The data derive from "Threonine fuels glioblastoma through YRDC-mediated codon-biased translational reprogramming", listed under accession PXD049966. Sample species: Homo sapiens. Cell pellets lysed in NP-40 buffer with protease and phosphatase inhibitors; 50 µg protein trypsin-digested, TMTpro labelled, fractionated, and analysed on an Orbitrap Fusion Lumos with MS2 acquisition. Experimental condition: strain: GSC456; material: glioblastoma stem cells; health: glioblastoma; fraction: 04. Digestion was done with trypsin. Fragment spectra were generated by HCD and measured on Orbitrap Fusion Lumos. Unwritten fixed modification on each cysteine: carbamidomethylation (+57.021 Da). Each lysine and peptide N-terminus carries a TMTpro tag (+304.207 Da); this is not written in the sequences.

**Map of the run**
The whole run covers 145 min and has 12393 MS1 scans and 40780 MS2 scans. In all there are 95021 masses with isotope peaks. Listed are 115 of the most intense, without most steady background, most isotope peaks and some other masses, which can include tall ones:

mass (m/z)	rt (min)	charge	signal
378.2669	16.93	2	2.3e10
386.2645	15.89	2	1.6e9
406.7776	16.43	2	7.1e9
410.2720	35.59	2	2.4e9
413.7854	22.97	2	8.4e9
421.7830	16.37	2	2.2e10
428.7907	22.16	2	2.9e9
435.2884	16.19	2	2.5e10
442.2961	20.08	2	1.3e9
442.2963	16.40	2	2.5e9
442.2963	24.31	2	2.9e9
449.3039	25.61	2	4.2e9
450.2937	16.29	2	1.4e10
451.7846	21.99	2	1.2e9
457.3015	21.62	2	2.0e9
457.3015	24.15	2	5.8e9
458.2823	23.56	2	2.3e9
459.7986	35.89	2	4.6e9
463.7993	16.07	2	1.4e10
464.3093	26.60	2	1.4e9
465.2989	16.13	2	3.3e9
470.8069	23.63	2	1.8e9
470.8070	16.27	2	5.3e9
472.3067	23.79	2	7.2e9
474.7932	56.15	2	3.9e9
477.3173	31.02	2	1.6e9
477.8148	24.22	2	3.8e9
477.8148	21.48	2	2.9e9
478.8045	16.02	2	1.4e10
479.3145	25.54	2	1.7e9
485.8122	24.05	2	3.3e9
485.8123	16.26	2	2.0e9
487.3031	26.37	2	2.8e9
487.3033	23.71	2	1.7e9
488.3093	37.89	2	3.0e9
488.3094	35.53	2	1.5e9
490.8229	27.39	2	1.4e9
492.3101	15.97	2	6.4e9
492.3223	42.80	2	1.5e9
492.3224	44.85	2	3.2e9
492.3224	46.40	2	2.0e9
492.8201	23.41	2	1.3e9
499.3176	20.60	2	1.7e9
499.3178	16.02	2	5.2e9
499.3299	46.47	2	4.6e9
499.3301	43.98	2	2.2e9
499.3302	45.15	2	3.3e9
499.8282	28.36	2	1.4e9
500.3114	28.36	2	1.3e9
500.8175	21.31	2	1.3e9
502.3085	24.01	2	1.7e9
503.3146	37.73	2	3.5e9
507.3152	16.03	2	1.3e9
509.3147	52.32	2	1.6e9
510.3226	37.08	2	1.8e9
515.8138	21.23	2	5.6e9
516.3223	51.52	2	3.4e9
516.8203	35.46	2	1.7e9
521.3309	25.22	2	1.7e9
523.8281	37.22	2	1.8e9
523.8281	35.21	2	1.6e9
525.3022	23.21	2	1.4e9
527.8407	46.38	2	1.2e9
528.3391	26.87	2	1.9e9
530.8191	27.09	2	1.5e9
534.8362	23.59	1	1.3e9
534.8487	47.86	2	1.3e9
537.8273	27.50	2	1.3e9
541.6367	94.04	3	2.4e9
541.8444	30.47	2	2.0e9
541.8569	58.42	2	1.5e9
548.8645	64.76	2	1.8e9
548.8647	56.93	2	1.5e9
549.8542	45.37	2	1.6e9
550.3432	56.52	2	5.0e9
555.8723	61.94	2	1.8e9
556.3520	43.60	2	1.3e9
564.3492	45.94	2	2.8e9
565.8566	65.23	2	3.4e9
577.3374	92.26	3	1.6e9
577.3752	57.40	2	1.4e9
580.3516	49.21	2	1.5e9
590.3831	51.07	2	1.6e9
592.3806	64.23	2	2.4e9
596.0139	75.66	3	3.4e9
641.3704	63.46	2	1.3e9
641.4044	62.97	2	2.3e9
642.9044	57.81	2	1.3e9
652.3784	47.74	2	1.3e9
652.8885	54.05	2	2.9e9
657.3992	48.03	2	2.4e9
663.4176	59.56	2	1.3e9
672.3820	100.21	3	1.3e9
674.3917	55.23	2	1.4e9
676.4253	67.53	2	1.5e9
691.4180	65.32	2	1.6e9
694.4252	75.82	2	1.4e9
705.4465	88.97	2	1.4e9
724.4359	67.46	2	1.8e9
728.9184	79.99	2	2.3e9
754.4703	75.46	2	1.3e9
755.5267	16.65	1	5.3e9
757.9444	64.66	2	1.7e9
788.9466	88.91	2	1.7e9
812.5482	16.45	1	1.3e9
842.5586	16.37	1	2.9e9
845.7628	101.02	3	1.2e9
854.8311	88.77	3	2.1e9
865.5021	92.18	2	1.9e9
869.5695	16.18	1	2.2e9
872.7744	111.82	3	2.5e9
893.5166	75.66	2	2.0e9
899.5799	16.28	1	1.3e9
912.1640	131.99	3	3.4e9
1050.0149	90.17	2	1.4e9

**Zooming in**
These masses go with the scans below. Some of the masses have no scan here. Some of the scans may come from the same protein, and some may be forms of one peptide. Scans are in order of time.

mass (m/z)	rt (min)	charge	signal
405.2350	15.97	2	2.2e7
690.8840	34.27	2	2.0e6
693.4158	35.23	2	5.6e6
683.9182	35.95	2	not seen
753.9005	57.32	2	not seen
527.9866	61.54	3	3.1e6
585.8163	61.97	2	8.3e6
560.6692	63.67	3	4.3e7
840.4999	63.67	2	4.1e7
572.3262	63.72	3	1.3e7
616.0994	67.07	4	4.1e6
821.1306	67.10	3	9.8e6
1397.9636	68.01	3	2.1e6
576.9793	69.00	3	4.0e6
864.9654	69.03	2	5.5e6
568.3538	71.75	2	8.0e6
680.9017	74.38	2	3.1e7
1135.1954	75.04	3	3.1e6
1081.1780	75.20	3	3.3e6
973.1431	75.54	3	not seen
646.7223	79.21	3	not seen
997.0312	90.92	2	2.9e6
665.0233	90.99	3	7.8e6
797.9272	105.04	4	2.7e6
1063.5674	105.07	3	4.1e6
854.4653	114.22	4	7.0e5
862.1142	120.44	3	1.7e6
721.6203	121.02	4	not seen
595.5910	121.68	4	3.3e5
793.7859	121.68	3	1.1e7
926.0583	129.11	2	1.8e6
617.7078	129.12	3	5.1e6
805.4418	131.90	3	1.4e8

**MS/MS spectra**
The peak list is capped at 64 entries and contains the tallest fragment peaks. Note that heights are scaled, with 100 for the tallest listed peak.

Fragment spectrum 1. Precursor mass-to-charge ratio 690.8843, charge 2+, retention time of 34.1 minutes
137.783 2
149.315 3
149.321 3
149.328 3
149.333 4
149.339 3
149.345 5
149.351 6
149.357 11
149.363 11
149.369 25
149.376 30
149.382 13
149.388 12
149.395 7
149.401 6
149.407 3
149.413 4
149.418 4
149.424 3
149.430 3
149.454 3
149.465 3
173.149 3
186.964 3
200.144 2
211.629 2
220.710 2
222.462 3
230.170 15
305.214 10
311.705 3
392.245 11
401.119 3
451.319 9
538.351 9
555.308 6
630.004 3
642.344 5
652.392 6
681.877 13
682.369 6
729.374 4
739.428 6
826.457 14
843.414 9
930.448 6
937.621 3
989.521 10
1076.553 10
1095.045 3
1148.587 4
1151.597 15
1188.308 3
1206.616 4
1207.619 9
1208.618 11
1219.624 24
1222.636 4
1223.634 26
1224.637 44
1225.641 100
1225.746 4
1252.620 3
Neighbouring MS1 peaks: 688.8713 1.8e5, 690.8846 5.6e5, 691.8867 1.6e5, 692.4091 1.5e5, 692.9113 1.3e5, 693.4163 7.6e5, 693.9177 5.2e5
Labelled peaks:
- y1, 451.319
- y2, 538.351
- y3, 652.392
- y4, 739.428
- y5, 826.457
- y6, 989.521
- b1, 392.245
- b2, 555.308
- b3, 642.344
- b4, 729.374
- b5, 843.414
- b6, 930.448
- precursor-18(2+), 681.877
- precursor-17(2+), 682.369
- tag ion, 305.214
Candidate: SYSSNSK
How sure: secure
From: MBT domain-containing protein 1 (MBTD1, Q05BQ5) (or a close relative)

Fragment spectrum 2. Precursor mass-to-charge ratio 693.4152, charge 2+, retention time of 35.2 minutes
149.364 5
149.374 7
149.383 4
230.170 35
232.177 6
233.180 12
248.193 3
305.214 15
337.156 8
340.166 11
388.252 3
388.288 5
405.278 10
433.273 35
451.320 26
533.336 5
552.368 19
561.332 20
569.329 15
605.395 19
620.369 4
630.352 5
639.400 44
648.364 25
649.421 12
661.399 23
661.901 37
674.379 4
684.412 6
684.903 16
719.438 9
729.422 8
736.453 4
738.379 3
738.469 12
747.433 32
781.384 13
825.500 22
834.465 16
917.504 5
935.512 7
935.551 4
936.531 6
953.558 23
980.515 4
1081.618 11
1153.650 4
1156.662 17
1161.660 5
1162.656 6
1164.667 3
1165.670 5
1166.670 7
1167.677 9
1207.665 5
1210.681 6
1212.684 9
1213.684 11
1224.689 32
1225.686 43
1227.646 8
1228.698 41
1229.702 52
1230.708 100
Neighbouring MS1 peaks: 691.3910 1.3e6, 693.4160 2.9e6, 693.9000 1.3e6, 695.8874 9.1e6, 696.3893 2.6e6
Labelled peaks:
- y1, 451.320
- y2, 552.368
- y3, 639.400
- y4, 738.469
- y5, 825.500
- y6, 953.558
- b1, 433.273
- b2, 561.332
- b3, 648.364
- b4, 747.433
- b5, 834.465
- b6, 935.512
- y6-18, 935.551
- y6-17, 936.531
- b3-18, 630.352
- b4-18, 729.422
- b6-18, 917.504
- a1, 405.278
- a2, 533.336
- a3, 620.369
- a4, 719.438
- precursor-18(2+), 684.412
- precursor-17(2+), 684.903
- tag ion, 305.214
Candidate: QQSVSTK
How sure: secure
From: Ubiquitin carboxyl-terminal hydrolase 24 (USP24, Q9UPU5)

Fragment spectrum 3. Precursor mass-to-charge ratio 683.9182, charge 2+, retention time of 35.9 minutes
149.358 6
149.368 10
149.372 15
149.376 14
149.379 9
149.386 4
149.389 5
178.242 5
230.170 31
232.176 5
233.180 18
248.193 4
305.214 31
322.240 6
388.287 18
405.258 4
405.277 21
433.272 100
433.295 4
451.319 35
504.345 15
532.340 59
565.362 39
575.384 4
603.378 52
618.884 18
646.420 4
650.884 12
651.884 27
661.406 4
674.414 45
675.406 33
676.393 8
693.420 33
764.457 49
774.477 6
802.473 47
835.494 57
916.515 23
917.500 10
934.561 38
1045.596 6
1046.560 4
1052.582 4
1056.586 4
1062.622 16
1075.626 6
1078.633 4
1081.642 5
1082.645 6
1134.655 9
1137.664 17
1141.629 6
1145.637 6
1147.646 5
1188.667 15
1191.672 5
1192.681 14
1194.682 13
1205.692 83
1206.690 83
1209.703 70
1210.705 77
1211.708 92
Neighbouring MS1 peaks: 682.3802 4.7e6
Labelled peaks:
- y1, 451.319
- y2, 565.362
- y3, 693.420
- y4, 764.457
- y5, 835.494
- y6, 934.561
- b1, 433.272
- b2, 532.340
- b3, 603.378
- b4, 674.414
- b5, 802.473
- b6, 916.515
- y3-17, 676.393
- a1, 405.277
- a2, 504.345
- a3, 575.384
- a4, 646.420
- a5, 774.477
- precursor-17(2+), 675.406
- tag ion, 305.214
Candidate: QVAAQNK
How sure: secure
From: 2'-5'-oligoadenylate synthase 3 (OAS3, Q9Y6K5)

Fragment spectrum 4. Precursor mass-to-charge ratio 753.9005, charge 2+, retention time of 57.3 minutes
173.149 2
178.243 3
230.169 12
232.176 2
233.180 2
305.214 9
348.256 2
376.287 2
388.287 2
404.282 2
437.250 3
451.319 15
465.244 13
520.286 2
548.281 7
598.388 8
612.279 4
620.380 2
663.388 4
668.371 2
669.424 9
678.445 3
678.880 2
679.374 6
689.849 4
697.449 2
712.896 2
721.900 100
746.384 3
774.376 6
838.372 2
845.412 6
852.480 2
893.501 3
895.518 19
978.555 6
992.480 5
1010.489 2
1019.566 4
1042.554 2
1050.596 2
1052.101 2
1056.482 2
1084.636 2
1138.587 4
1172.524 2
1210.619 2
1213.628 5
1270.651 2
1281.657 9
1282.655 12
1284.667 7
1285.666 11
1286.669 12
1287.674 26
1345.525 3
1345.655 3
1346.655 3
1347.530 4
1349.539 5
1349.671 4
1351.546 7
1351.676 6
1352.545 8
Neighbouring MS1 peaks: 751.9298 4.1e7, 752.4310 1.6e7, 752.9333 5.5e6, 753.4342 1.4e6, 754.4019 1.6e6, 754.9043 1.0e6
Labelled peaks:
- y1, 451.319
- y2, 598.388
- y3, 669.424
- y5, 895.518
- y6, 1042.554
- b1, 465.244
- b2, 612.279
- b4, 838.372
- b6, 1056.482
- y6-64, 978.555
- b2-64, 548.281
- b4-64, 774.376
- b5-64, 845.412
- b6-64, 992.480
- a1, 437.250
- precursor-64(2+), 721.900
- tag ion, 305.214
Candidate: CM[Oxidation]PEAFK
How sure: secure
From: Ubiquitin carboxyl-terminal hydrolase 24 (USP24, Q9UPU5)

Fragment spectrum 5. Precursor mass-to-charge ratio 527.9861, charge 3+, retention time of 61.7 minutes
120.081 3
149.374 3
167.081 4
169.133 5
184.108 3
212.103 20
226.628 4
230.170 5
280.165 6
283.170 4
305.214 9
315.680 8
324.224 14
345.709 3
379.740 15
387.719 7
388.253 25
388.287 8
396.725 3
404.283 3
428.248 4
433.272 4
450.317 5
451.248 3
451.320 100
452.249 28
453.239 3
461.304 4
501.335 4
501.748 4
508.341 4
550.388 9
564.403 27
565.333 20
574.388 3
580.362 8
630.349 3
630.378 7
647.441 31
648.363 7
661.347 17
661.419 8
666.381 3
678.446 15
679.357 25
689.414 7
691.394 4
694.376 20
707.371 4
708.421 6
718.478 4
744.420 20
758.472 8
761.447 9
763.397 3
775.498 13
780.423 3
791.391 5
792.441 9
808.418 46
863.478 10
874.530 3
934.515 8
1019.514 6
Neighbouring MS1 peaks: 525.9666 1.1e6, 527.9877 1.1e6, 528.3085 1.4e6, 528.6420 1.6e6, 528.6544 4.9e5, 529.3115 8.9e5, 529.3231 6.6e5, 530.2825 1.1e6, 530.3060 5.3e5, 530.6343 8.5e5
Labelled peaks:
- y1, 451.320
- y2, 580.362
- y3, 708.421
- b1, 433.272
- b3, 648.363
- b4, 761.447
- b5, 874.530
- y3-17, 691.394
- y3-18(2+), 345.709
- b3-18, 630.349
- b4-17, 744.420
- tag ion, 305.214
Candidate: QQSLLQEK
How sure: probable

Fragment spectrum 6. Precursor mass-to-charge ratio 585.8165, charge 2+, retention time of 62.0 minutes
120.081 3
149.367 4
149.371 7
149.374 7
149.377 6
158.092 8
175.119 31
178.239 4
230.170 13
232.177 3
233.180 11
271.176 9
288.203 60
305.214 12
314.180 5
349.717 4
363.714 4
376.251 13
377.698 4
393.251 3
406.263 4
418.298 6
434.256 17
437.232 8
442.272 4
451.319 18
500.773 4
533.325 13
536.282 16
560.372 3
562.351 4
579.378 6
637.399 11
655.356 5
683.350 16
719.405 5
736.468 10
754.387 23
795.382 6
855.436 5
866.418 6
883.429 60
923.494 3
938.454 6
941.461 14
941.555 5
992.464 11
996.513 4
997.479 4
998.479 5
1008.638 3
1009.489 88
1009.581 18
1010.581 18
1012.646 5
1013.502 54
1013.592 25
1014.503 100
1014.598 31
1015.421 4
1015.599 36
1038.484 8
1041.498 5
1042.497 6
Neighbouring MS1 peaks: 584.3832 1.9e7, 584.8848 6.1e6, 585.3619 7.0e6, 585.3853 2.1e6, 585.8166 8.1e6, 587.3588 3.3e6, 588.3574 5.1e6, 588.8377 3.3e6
Labelled peaks:
- y1, 175.119
- y2, 288.203
- y6, 795.382
- b1, 376.251
- b2, 536.282
- b3, 683.350
- b4, 754.387
- b5, 883.429
- b6, 996.513
- y1-17, 158.092
- y2-17, 271.176
- a3, 655.356
- a5, 855.436
- Imm-F, 120.081
- tag ion, 305.214
Candidate: ACFAELR
How sure: secure
From: 2'-5'-oligoadenylate synthase 3 (OAS3, Q9Y6K5)

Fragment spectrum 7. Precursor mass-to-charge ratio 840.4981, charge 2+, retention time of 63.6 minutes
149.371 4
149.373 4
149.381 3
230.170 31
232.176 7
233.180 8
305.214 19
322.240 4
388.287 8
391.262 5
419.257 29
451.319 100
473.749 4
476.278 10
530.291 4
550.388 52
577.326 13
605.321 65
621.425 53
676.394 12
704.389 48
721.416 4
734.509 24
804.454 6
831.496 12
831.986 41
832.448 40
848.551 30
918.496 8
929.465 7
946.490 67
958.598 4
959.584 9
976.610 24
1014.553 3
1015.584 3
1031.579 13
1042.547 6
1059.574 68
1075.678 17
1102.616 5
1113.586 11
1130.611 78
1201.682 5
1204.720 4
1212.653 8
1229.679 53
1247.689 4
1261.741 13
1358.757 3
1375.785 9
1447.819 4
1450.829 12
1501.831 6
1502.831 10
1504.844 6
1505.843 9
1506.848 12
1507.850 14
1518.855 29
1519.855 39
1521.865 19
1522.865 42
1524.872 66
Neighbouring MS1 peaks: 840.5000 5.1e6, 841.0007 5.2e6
Labelled peaks:
- y1, 451.319
- y2, 550.388
- y3, 621.425
- y4, 734.509
- y5, 848.551
- y6, 976.610
- y7, 1075.678
- y8, 1204.720
- y9, 1261.741
- b1, 419.257
- b2, 476.278
- b3, 605.321
- b4, 704.389
- b5, 832.448
- b6, 946.490
- b7, 1059.574
- b8, 1130.611
- b9, 1229.679
- y6-17, 959.584
- b6-17, 929.465
- b7-17, 1042.547
- b8-17, 1113.586
- b9-17, 1212.653
- a1, 391.262
- a3, 577.326
- a4, 676.394
- a5, 804.454
- a6, 918.496
- a7, 1031.579
- a8, 1102.616
- a9, 1201.682
- precursor-18(2+), 831.496
- precursor-17(2+), 831.986
- tag ion, 305.214
Candidate: NGEVQNLAVK
How sure: secure
From: Cullin-associated NEDD8-dissociated protein 1 (CAND1, Q86VP6) (or a close relative)

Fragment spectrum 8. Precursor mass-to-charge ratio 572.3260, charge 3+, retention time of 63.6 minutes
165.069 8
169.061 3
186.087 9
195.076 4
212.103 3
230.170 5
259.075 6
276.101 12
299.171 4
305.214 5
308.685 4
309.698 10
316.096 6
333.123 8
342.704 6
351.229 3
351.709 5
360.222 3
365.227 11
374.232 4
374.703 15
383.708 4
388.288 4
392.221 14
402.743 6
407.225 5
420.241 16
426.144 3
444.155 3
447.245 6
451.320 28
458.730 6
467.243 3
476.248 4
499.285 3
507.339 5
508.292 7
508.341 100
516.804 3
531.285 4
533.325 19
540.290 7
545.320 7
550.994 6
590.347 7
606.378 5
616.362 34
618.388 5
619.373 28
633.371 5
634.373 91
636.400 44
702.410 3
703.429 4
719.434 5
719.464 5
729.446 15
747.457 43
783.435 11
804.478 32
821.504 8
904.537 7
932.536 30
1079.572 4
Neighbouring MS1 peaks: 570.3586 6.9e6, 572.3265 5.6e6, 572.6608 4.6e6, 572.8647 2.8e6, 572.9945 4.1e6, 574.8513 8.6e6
Labelled peaks:
- y1, 451.320
- y2, 508.341
- y3, 636.400
- y4, 783.435
- y4(2+), 392.221
- b1, 420.241
- b2, 533.325
- b3, 634.373
- b4, 747.457
- b5, 804.478
- b6, 932.536
- b7, 1079.572
- y3-18, 618.388
- y3-17, 619.373
- y4-64, 719.434
- y4-64(2+), 360.222
- y4-17(2+), 383.708
- y6-17(2+), 476.248
- b3-18, 616.362
- b4-18, 729.446
- a3, 606.378
- a4, 719.464
- a6, 904.537
- precursor-64(3+), 550.994
- internal GQ, 186.087
- internal QM[Oxidation], 276.101
- internal IGQ, 299.171
- internal GQM[Oxidation], 333.123
- tag ion, 305.214
Candidate: DLTIGQM[Oxidation]QGK
How sure: secure
From: Protein phosphatase methylesterase 1 (PPME1, Q9Y570)

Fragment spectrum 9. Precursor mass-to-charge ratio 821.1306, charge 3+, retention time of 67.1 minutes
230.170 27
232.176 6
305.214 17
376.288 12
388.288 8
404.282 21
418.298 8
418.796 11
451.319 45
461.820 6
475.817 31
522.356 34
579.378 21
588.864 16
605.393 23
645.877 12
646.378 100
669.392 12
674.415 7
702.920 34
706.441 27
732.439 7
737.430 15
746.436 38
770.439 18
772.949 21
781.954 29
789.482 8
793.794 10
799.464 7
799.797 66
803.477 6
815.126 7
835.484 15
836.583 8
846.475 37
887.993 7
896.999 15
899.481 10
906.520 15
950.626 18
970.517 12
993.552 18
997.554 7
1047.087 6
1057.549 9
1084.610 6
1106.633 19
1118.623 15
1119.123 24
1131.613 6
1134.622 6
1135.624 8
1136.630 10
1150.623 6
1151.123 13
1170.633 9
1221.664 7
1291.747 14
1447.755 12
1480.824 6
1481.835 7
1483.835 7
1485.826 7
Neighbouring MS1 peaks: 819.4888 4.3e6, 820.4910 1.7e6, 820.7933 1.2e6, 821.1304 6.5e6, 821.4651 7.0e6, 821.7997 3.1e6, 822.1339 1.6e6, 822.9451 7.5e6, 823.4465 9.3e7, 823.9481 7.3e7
Labelled peaks:
- y1, 451.319
- y2, 522.356
- y3, 669.392
- y4, 770.439
- y5, 899.481
- y6, 970.517
- y7, 1057.549
- y8, 1170.633
- b1, 404.282
- b2, 836.583
- b2(2+), 418.796
- b3, 950.626
- b3(2+), 475.817
- b5(2+), 588.864
- b6, 1291.747
- b6(2+), 646.378
- b7(2+), 702.920
- b8(2+), 746.436
- b9(2+), 781.954
- b10(2+), 846.475
- b11(2+), 896.999
- y3-64, 605.393
- y4-64, 706.441
- y5-64, 835.484
- y6-64, 906.520
- y7-64, 993.552
- y8-64, 1106.633
- y9-64, 1221.664
- y11-64, 1447.755
- b8-18(2+), 737.430
- b9-18(2+), 772.949
- b11-18(2+), 887.993
- a1, 376.288
- precursor-64(3+), 799.797
- precursor-18(3+), 815.126
- tag ion, 305.214
Candidate: VKNPEDLSAETM[Oxidation]AK
How sure: secure
From: Protein phosphatase methylesterase 1 (PPME1, Q9Y570)

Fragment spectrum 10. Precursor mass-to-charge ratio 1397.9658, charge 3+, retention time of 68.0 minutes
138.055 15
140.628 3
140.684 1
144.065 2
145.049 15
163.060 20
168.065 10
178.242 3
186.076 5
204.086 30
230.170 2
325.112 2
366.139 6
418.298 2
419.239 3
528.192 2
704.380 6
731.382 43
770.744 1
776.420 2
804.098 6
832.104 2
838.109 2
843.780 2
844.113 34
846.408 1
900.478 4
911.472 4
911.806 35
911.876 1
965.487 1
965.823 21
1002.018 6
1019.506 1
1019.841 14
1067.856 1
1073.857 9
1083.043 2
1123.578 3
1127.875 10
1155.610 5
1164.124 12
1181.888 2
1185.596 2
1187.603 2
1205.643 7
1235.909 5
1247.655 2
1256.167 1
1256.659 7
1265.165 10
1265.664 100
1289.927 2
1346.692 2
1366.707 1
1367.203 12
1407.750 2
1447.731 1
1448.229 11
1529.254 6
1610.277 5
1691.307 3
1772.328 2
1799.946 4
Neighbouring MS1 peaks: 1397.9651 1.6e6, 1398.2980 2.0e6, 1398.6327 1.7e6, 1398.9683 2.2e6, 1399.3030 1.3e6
Labelled peaks:
- y3, 419.239
- y6, 731.382
- y7, 846.408
- y9, 1407.750
- y9(2+), 704.380
- b1, 418.298
- ox HexNAc fragment, 138.055
- ox HexNAc fragment, 144.065
- ox HexNAc-2H2O, 168.065
- ox HexNAc-H2O, 186.076
- ox HexNAc, 204.086
- ox HexHexNAc, 366.139
- ox Hex2HexNAc, 528.192
- Y0(3+), 776.420
- Y1(3+), 844.113
- Y2(3+), 911.806
- Y3(3+), 965.823
- Y4(3+), 1019.841
- Y5(3+), 1073.857
- Y0(2+), 1164.124
- Y1(2+), 1265.664
- Y2(2+), 1367.203
- Y3(2+), 1448.229
- Y4(2+), 1529.254
- Y5(2+), 1610.277
Candidate: IN[Glycan:HexNAc2Hex9]TTADEKDPTNPFR
How sure: probable
From: Disintegrin and metalloproteinase domain-containing protein 10 (ADAM10, O14672)

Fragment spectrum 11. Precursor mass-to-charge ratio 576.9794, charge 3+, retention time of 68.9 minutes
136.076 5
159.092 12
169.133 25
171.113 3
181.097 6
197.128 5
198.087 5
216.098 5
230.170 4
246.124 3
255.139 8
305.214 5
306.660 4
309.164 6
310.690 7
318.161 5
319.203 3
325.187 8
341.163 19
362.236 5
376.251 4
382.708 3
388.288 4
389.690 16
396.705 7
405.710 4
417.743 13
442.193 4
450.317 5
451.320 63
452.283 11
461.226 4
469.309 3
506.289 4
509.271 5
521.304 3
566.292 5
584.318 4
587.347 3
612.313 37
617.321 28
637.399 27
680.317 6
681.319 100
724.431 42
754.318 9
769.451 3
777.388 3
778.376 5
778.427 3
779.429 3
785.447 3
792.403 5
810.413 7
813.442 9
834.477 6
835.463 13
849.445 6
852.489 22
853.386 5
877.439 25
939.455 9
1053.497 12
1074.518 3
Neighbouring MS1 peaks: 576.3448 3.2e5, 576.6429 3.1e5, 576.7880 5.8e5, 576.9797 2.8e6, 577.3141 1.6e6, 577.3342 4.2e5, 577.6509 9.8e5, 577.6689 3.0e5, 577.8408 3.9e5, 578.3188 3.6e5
Labelled peaks:
- y1, 451.320
- y2, 637.399
- y2(2+), 319.203
- y3, 724.431
- y4, 852.489
- b1, 362.236
- b2, 509.271
- b3, 566.292
- b4, 681.319
- b5, 778.376
- b6, 877.439
- y2-17(2+), 310.690
- y4-18, 834.477
- y4-17, 835.463
- y4-18(2+), 417.743
- b4-64, 617.321
- b6-64, 813.442
- b8-18, 1074.518
- a6, 849.445
- internal PV-28, 169.133
- internal PV, 197.128
- internal QS-18, 198.087
- internal QS, 216.098
- internal PVQ, 325.187
- Imm-W, 159.092
- tag ion, 305.214
Candidate: GM[Oxidation]GDPVQSWK
How sure: secure
From: 2'-5'-oligoadenylate synthase 3 (OAS3, Q9Y6K5)

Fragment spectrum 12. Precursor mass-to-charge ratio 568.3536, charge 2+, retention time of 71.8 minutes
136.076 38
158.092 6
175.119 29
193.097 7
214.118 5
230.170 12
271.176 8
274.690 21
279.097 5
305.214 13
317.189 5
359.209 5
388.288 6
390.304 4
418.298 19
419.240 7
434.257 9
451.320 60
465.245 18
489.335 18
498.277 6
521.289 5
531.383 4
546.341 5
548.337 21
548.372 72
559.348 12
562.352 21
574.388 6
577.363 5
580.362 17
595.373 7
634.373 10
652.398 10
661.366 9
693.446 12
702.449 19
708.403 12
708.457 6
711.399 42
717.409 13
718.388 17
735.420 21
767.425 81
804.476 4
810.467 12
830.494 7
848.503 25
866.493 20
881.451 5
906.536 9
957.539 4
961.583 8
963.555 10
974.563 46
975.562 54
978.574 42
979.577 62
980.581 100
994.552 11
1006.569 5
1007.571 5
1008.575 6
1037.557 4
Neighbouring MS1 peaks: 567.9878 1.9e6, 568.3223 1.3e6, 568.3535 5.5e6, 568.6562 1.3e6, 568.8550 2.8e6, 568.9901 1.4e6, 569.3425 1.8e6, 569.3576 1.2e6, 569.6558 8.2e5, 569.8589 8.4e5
Labelled peaks:
- y1, 175.119
- y6, 702.449
- b1, 434.257
- b2, 521.289
- b3, 634.373
- b4, 735.420
- b5, 848.503
- b6, 961.583
- y1-17, 158.092
- y2-17, 271.176
- b4-18, 717.409
- b5-18, 830.494
- precursor-18(2+), 559.348
- tag ion, 305.214
Candidate: ESLTLLR
How sure: probable
From: Ubiquitin thioesterase otulin (OTULIN, Q96BN8)

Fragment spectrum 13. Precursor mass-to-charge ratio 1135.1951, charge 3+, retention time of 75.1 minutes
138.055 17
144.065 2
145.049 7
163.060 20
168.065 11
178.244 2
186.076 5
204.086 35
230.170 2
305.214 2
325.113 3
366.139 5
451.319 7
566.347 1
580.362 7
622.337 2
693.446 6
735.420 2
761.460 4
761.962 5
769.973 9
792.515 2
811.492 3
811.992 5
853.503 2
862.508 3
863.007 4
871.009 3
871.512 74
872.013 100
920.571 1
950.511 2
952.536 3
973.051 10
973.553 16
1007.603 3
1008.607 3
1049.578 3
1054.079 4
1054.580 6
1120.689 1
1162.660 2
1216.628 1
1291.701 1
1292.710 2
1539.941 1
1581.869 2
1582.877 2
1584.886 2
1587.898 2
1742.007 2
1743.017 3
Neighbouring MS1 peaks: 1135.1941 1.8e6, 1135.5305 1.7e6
Labelled peaks:
- y1, 451.319
- y2, 580.362
- y3, 693.446
- y4, 792.515
- y5, 920.571
- y6, 1007.603
- y7, 1120.689
- ox HexNAc fragment, 138.055
- ox HexNAc fragment, 144.065
- ox HexNAc-2H2O, 168.065
- ox HexNAc-H2O, 186.076
- ox HexNAc, 204.086
- ox HexHexNAc, 366.139
- Y0(2+), 769.973
- Y1(2+), 871.512
- Y2(2+), 973.051
- Y3(2+), 1054.079
- Y1, 1742.007
- tag ion, 305.214
- Y1(2+) iso1, 872.013
- Y2(2+) iso1, 973.553
- y6 iso1, 1008.607
- Y3(2+) iso1, 1054.580
- Y1 iso1, 1743.017
Candidate: N[Glycan:HexNAc2Hex9]ISQVLEK
How sure: probable
From: Disintegrin and metalloproteinase domain-containing protein 10 (ADAM10, O14672)

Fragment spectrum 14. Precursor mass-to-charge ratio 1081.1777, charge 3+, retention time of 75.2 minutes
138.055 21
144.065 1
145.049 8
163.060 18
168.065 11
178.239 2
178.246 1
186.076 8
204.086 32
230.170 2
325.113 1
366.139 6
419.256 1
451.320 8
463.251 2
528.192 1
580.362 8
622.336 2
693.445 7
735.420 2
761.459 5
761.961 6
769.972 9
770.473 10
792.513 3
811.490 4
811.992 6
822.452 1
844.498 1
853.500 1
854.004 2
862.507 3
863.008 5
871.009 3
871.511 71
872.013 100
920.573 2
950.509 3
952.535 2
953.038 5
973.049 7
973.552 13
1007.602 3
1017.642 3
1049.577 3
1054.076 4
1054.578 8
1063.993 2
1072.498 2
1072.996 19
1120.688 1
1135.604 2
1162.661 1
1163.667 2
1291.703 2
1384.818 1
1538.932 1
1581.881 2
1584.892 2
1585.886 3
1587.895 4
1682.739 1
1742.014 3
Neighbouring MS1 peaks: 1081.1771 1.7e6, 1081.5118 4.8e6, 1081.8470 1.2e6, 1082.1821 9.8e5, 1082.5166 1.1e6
Labelled peaks:
- y1, 451.320
- y2, 580.362
- y3, 693.445
- y4, 792.513
- y5, 920.573
- y6, 1007.602
- y7, 1120.688
- b1, 419.256
- ox HexNAc fragment, 138.055
- ox HexNAc fragment, 144.065
- ox HexNAc-2H2O, 168.065
- ox HexNAc-H2O, 186.076
- ox HexNAc, 204.086
- ox HexHexNAc, 366.139
- ox Hex2HexNAc, 528.192
- Y0(2+), 769.972
- Y1(2+), 871.511
- Y2(2+), 973.049
- Y3(2+), 1054.076
- Y0, 1538.932
- Y1, 1742.014
- Y0(2+) iso1, 770.473
- Y1(2+) iso1, 872.013
- Y2(2+) iso1, 973.552
- Y3(2+) iso1, 1054.578
Candidate: N[Glycan:HexNAc2Hex8]ISQVLEK
How sure: probable
From: Disintegrin and metalloproteinase domain-containing protein 10 (ADAM10, O14672)

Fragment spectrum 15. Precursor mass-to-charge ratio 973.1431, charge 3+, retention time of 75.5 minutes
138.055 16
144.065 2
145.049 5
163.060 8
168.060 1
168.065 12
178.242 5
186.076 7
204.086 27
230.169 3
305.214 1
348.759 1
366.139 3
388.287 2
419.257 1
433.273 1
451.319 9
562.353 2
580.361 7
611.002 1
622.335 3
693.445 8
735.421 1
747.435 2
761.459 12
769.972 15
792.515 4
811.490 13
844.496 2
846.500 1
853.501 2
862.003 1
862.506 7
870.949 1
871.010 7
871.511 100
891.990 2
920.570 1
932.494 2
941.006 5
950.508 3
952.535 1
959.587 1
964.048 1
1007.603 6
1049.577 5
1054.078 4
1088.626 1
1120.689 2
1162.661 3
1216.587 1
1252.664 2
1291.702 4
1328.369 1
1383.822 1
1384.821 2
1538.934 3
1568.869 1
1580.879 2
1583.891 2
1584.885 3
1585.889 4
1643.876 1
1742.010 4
Labelled peaks:
- y1, 451.319
- y2, 580.361
- y3, 693.445
- y4, 792.515
- y5, 920.570
- y6, 1007.603
- y7, 1120.689
- b1, 419.257
- b4, 747.435
- b5, 846.500
- b6, 959.587
- b7, 1088.626
- y2-18, 562.353
- ox HexNAc fragment, 138.055
- ox HexNAc fragment, 144.065
- ox HexNAc-2H2O, 168.065
- ox HexNAc-H2O, 186.076
- ox HexNAc, 204.086
- ox HexHexNAc, 366.139
- Y0(2+), 769.972
- Y1(2+), 871.511
- Y3(2+), 1054.078
- Y0, 1538.934
- Y1, 1742.010
- tag ion, 305.214
Candidate: N[Glycan:HexNAc2Hex6]ISQVLEK
How sure: probable
From: Disintegrin and metalloproteinase domain-containing protein 10 (ADAM10, O14672)

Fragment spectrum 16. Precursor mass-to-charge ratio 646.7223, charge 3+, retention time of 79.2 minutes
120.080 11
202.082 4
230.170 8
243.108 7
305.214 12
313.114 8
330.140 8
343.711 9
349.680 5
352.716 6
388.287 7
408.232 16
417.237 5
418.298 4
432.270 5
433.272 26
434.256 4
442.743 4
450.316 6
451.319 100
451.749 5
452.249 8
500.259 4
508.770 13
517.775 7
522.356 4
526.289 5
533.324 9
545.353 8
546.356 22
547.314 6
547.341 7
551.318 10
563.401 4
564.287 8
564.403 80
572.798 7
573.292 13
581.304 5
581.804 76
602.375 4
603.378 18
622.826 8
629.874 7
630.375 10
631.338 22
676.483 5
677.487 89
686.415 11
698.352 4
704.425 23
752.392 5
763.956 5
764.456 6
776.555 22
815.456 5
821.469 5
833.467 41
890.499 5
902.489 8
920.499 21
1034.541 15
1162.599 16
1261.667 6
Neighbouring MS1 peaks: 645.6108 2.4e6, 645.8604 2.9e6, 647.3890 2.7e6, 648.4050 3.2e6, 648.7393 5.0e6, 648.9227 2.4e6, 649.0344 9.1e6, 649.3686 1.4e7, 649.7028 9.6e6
Labelled peaks:
- y1, 451.319
- y2, 564.403
- y3, 677.487
- y4, 776.555
- b1, 433.272
- b2, 546.356
- b3, 603.378
- b4, 704.425
- b5, 833.467
- b6, 920.499
- b7, 1034.541
- b8, 1162.599
- b9, 1261.667
- b4-18, 686.415
- b5-18, 815.456
- b6-18, 902.489
- internal SN, 202.082
- internal NQ, 243.108
- internal SNQ, 330.140
- tag ion, 305.214
Candidate: QLGTESNQVLIK
How sure: secure
From: F-box/WD repeat-containing protein 9 (FBXW9, Q5XUX1)

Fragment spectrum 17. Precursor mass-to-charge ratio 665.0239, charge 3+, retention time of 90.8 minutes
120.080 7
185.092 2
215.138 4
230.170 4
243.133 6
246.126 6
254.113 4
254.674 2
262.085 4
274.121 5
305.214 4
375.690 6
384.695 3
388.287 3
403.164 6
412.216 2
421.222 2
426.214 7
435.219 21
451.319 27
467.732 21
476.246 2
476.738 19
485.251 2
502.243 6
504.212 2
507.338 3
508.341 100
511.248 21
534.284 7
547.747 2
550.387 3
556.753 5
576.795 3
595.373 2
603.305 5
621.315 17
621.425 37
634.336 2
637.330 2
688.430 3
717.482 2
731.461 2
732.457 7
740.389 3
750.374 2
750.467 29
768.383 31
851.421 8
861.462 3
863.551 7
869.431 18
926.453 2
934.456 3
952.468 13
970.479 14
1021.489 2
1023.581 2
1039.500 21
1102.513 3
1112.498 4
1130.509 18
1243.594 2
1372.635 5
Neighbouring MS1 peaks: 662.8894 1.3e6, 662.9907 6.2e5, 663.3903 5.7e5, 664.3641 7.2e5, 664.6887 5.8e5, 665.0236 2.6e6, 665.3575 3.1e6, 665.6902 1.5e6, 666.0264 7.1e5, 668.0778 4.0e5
Labelled peaks:
- y1, 451.319
- y2, 508.341
- y2(2+), 254.674
- y3, 621.425
- y4, 750.467
- y5, 863.551
- y6, 1023.581
- b2, 534.284
- b3, 621.315
- b4, 768.383
- b5, 869.431
- b6, 970.479
- b7, 1130.509
- b8, 1243.594
- b9, 1372.635
- y4-18, 732.457
- b3-18, 603.305
- b4-18, 750.374
- b5-18, 851.421
- b6-18, 952.468
- b7-18, 1112.498
- a4, 740.389
- a7, 1102.513
- internal IE-28, 215.138
- internal IE, 243.133
- internal CI-28, 246.126
- internal TC, 262.085
- internal CI, 274.121
- internal CIE, 403.164
- internal TCIE, 504.212
- Imm-F, 120.080
- tag ion, 305.214
Candidate: NDSFTTCIELGK
How sure: secure
From: Spectrin beta chain, non-erythrocytic 1 (SPTBN1, Q01082)

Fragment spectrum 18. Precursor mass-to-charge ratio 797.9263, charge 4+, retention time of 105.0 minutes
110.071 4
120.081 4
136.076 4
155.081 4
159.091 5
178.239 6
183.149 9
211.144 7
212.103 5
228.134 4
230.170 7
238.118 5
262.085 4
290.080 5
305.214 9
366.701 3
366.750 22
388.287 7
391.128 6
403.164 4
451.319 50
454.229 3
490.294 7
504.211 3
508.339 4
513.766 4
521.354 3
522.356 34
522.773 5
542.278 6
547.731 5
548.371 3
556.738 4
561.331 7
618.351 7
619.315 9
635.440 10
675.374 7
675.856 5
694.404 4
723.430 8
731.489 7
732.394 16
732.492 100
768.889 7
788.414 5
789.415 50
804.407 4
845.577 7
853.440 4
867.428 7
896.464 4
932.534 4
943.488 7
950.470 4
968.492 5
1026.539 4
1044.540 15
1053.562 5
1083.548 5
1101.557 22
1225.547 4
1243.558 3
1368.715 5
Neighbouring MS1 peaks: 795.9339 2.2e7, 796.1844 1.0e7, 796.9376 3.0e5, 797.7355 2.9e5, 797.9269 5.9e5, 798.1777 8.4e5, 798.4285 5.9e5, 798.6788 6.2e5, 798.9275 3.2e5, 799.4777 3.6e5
Labelled peaks:
- y1, 451.319
- y2, 522.356
- y3, 635.440
- y4, 732.492
- y4(2+), 366.750
- y5, 845.577
- b2, 490.294
- b3, 561.331
- b4, 618.351
- b5, 675.374
- b6, 732.394
- b7, 789.415
- b9, 943.488
- b10, 1044.540
- b11, 1101.557
- b14, 1368.715
- b11-18, 1083.548
- internal GP, 155.081
- internal LP-28, 183.149
- internal LP, 211.144
- internal GGP, 212.103
- internal GLG, 228.134
- internal TC, 262.085
- internal CE, 290.080
- internal TCE, 391.128
- internal CEL, 403.164
- internal PGLGE, 454.229
- internal TCEL, 504.211
- tag ion, 305.214
Candidate: GQAGGGGPGTGPGLGEAGSLATCELPLAK
How sure: secure
From: Methionine-R-sulfoxide reductase B2, mitochondrial (MSRB2, Q9Y3D2)

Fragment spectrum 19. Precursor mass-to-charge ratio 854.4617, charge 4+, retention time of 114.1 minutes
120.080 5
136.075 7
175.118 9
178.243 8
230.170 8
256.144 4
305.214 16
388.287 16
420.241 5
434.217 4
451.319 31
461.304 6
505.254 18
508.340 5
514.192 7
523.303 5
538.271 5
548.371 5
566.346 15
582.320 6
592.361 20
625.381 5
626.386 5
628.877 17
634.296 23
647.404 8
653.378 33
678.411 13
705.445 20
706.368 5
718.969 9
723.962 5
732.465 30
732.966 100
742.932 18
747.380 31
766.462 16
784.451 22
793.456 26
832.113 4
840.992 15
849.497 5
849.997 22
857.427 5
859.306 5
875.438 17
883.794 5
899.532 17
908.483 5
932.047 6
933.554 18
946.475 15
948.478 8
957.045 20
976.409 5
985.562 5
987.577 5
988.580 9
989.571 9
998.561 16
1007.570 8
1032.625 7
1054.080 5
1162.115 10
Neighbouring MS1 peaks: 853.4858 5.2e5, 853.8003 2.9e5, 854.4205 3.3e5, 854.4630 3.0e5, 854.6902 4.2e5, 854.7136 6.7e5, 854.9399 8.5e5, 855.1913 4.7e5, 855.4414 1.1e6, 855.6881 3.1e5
Labelled peaks:
- y1, 451.319
- y2, 566.346
- y3, 653.378
- y4, 766.462
- b5(2+), 628.877
- b6(2+), 678.411
- b7(2+), 742.932
- b8(2+), 793.456
- b9(2+), 849.997
- b10(2+), 899.532
- b11(2+), 957.045
- b12(2+), 1007.570
- y5-64, 849.497
- b8-18(2+), 784.451
- b9-18(2+), 840.992
- b12-18(2+), 998.561
- Imm-Y, 136.075
- tag ion, 305.214
Candidate: VKEYQVETIVDTLCTNM[Oxidation]LSDK
How sure: secure
From: Cullin-associated NEDD8-dissociated protein 1 (CAND1, Q86VP6)

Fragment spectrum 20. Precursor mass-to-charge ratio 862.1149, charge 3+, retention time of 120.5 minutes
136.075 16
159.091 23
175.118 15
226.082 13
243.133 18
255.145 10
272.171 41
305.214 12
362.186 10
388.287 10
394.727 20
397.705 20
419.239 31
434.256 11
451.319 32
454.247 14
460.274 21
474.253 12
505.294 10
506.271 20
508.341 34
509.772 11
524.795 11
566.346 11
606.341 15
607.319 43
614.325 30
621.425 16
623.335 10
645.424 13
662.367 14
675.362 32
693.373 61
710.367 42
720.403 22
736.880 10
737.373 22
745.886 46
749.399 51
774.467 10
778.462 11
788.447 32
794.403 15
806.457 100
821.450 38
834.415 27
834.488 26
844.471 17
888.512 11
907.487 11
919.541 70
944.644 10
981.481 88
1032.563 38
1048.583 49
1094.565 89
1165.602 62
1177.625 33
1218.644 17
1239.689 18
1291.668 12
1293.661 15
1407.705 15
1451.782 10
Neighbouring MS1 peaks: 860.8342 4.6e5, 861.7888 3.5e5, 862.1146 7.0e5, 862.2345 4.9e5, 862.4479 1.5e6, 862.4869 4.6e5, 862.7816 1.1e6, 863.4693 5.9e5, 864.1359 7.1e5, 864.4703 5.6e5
Labelled peaks:
- y1, 175.118
- y2, 272.171
- y3, 419.239
- y4, 506.271
- y5, 607.319
- y6, 720.403
- y7, 821.450
- y8, 981.481
- y9, 1094.565
- y10, 1165.602
- y11, 1293.661
- y12, 1407.705
- b1, 434.256
- b2, 505.294
- b3, 606.341
- b4, 693.373
- b5, 806.457
- b6, 919.541
- b7, 1048.583
- b8, 1177.625
- b9, 1291.668
- y2-17, 255.145
- b4-18, 675.362
- b5-18, 788.447
- a5, 778.462
- internal LE, 243.133
- tag ion, 305.214
Candidate: EATSILEENQALCTITSFPR
How sure: secure
From: Glutamate--cysteine ligase catalytic subunit (GCLC, P48506)

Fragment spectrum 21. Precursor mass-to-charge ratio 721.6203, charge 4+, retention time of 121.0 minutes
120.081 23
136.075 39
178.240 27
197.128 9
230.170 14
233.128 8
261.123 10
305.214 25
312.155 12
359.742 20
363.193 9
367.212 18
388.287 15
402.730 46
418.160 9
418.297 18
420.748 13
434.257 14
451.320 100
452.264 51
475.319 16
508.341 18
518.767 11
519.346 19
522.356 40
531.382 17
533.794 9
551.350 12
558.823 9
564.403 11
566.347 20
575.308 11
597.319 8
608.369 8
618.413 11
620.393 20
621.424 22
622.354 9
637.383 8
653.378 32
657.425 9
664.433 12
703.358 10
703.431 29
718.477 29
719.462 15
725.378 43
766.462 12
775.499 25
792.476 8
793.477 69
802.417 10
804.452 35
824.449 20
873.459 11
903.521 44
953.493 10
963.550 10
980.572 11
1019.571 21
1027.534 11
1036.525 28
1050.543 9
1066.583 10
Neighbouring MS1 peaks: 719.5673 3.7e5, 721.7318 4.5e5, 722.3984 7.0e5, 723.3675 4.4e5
Compared with scan 19, the neutral mass is about 531.37 Da lighter. The peaks in common include scan 19's y1, y2, y3 and y4.
Labelled peaks:
- y1, 451.320
- y2, 566.347
- y3, 653.378
- y4, 766.462
- y6, 1027.534
- b1, 434.257
- b2, 597.319
- b3, 725.378
- b4, 824.449
- b5, 953.493
- b6-18, 1036.525
- Imm-Y, 136.075
- tag ion, 305.214
Candidate: EYQVETIVDTLCTNM[Oxidation]LSDK
How sure: secure
From: Cullin-associated NEDD8-dissociated protein 1 (CAND1, Q86VP6)

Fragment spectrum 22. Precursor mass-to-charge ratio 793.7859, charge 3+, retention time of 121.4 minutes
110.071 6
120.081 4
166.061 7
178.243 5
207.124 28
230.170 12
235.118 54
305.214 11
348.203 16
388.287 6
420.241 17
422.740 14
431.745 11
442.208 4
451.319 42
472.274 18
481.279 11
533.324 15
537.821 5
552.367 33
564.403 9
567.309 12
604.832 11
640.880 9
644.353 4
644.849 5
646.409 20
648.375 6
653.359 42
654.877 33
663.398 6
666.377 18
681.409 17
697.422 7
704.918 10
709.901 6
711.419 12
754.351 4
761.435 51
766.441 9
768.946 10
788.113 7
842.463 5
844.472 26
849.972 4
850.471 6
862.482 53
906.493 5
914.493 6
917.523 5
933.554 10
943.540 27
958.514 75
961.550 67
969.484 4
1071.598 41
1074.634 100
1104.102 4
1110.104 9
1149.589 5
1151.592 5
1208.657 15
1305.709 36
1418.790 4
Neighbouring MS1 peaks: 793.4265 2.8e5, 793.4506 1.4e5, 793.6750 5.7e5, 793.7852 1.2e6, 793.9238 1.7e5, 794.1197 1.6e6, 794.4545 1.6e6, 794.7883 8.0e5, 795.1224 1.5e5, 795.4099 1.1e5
Labelled peaks:
- y1, 451.319
- y2, 552.367
- y3, 681.409
- y5, 958.514
- y6, 1071.598
- y7, 1208.657
- y7(2+), 604.832
- y8, 1305.709
- y8(2+), 653.359
- y9, 1418.790
- y9(2+), 709.901
- b1, 420.241
- b2, 533.324
- b3, 646.409
- b4, 761.435
- b5, 862.482
- b6, 961.550
- b7, 1074.634
- b9(2+), 654.877
- b10(2+), 711.419
- b12(2+), 849.972
- b13(2+), 914.493
- y3-18, 663.398
- y8-18(2+), 644.353
- y8-17(2+), 644.849
- b5-18, 844.472
- b6-18, 943.540
- a6, 933.554
- precursor-17(3+), 788.113
- internal PH-28, 207.124
- internal PH, 235.118
- internal LPH, 348.203
- internal PHLYNE, 754.351
- Imm-H, 110.071
- tag ion, 305.214
- b12(2+) iso1, 850.471
Candidate: DLLDTVLPHLYNETK
How sure: secure
From: Cullin-associated NEDD8-dissociated protein 1 (CAND1, Q86VP6)

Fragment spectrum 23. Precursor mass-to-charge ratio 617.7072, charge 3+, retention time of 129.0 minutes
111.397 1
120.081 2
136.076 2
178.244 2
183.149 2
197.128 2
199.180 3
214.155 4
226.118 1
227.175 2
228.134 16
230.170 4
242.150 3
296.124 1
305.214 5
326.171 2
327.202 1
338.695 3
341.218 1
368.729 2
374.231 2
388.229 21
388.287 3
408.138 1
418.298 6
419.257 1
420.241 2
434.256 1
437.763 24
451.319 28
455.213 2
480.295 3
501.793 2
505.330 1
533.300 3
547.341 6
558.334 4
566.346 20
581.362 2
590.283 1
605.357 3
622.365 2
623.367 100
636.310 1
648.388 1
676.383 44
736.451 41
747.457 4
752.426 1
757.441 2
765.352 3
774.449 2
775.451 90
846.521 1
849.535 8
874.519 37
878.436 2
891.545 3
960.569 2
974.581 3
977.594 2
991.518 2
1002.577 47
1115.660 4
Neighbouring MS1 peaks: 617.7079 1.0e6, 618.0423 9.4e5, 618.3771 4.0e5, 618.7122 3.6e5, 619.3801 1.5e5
Labelled peaks:
- y1, 451.319
- y2, 566.346
- y3, 623.367
- y4, 736.451
- y4(2+), 368.729
- y5, 849.535
- y6, 977.594
- b1, 418.298
- b2, 547.341
- b3, 676.383
- b4, 775.451
- b5, 874.519
- b6, 1002.577
- b7, 1115.660
- y3-18, 605.357
- y6-17, 960.569
- y6-18(2+), 480.295
- b4-18, 757.441
- a3, 648.388
- a4, 747.457
- a5, 846.521
- a6, 974.581
- internal IL-28, 199.180
- internal QI-28, 214.155
- internal IL, 227.175
- internal VQ, 228.134
- internal QI, 242.150
- internal VVQ, 327.202
- internal VQI, 341.218
- tag ion, 305.214
Candidate: LEEVVQILGDK
How sure: secure
From: Inosine triphosphate pyrophosphatase (ITPA, Q9BY32)

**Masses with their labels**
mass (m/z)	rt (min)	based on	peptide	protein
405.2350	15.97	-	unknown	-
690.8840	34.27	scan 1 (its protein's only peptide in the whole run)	SYSSNSK	MBTD1 (or a close relative) (rests on one peptide)
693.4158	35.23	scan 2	QQSVSTK	USP24
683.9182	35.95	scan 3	QVAAQNK	OAS3
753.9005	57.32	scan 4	CM[Oxidation]PEAFK	USP24
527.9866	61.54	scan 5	QQSLLQEK	-
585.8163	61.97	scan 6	ACFAELR	OAS3
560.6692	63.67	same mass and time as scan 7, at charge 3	NGEVQNLAVK	CAND1 (or a close relative)
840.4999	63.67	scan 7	NGEVQNLAVK	CAND1 (or a close relative)
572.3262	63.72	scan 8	DLTIGQM[Oxidation]QGK	PPME1
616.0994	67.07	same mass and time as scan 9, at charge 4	VKNPEDLSAETM[Oxidation]AK	PPME1
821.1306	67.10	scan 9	VKNPEDLSAETM[Oxidation]AK	PPME1
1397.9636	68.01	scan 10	IN[Glycan:HexNAc2Hex9]TTADEKDPTNPFR	ADAM10
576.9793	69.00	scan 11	GM[Oxidation]GDPVQSWK	OAS3
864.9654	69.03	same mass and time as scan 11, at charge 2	GM[Oxidation]GDPVQSWK	OAS3
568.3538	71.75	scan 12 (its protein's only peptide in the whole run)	ESLTLLR	OTULIN (rests on one peptide)
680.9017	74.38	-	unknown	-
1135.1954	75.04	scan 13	N[Glycan:HexNAc2Hex9]ISQVLEK	ADAM10
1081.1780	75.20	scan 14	N[Glycan:HexNAc2Hex8]ISQVLEK	ADAM10
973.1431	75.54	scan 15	N[Glycan:HexNAc2Hex6]ISQVLEK	ADAM10
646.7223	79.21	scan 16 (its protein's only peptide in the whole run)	QLGTESNQVLIK	FBXW9 (rests on one peptide)
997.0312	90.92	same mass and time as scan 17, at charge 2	NDSFTTCIELGK	SPTBN1
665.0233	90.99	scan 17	NDSFTTCIELGK	SPTBN1
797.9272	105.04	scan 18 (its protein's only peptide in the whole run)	GQAGGGGPGTGPGLGEAGSLATCELPLAK	MSRB2 (rests on one peptide)
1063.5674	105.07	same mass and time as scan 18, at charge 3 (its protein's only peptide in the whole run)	GQAGGGGPGTGPGLGEAGSLATCELPLAK	MSRB2 (rests on one peptide)
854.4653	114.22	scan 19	VKEYQVETIVDTLCTNM[Oxidation]LSDK	CAND1
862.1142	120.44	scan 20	EATSILEENQALCTITSFPR	GCLC
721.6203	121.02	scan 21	EYQVETIVDTLCTNM[Oxidation]LSDK	CAND1
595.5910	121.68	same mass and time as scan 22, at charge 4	DLLDTVLPHLYNETK	CAND1
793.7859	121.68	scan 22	DLLDTVLPHLYNETK	CAND1
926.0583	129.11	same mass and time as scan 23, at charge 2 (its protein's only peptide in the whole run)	LEEVVQILGDK	ITPA (rests on one peptide)
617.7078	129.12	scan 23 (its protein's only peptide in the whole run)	LEEVVQILGDK	ITPA (rests on one peptide)
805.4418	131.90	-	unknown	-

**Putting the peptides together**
- Scans 2 and 4: 2 peptides of Ubiquitin carboxyl-terminal hydrolase 24 (USP24, Q9UPU5). These scans cover residues 179-185 and 1396-1402 of its 2620 residues.
- Scans 3, 6 and 11: 3 peptides of 2'-5'-oligoadenylate synthase 3 (OAS3, Q9Y6K5). These scans cover residues 332-341, 581-587 and 611-617 of its 1087 residues.
- Scans 7, 19, 21 and 22: 4 peptides of Cullin-associated NEDD8-dissociated protein 1 (CAND1, Q86VP6). These scans cover residues 61-70, 79-99 and 1043-1057 of its 1230 residues. 1 of the peptides could also come from a close relative.
- Scans 8 and 9: 2 peptides of Protein phosphatase methylesterase 1 (PPME1, Q9Y570). These scans cover residues 120-133 and 329-338 of its 386 residues.
- Scans 10, 13, 14 and 15: 2 peptides of Disintegrin and metalloproteinase domain-containing protein 10 (ADAM10, O14672). These scans cover residues 277-291 and 439-446 of its 748 residues.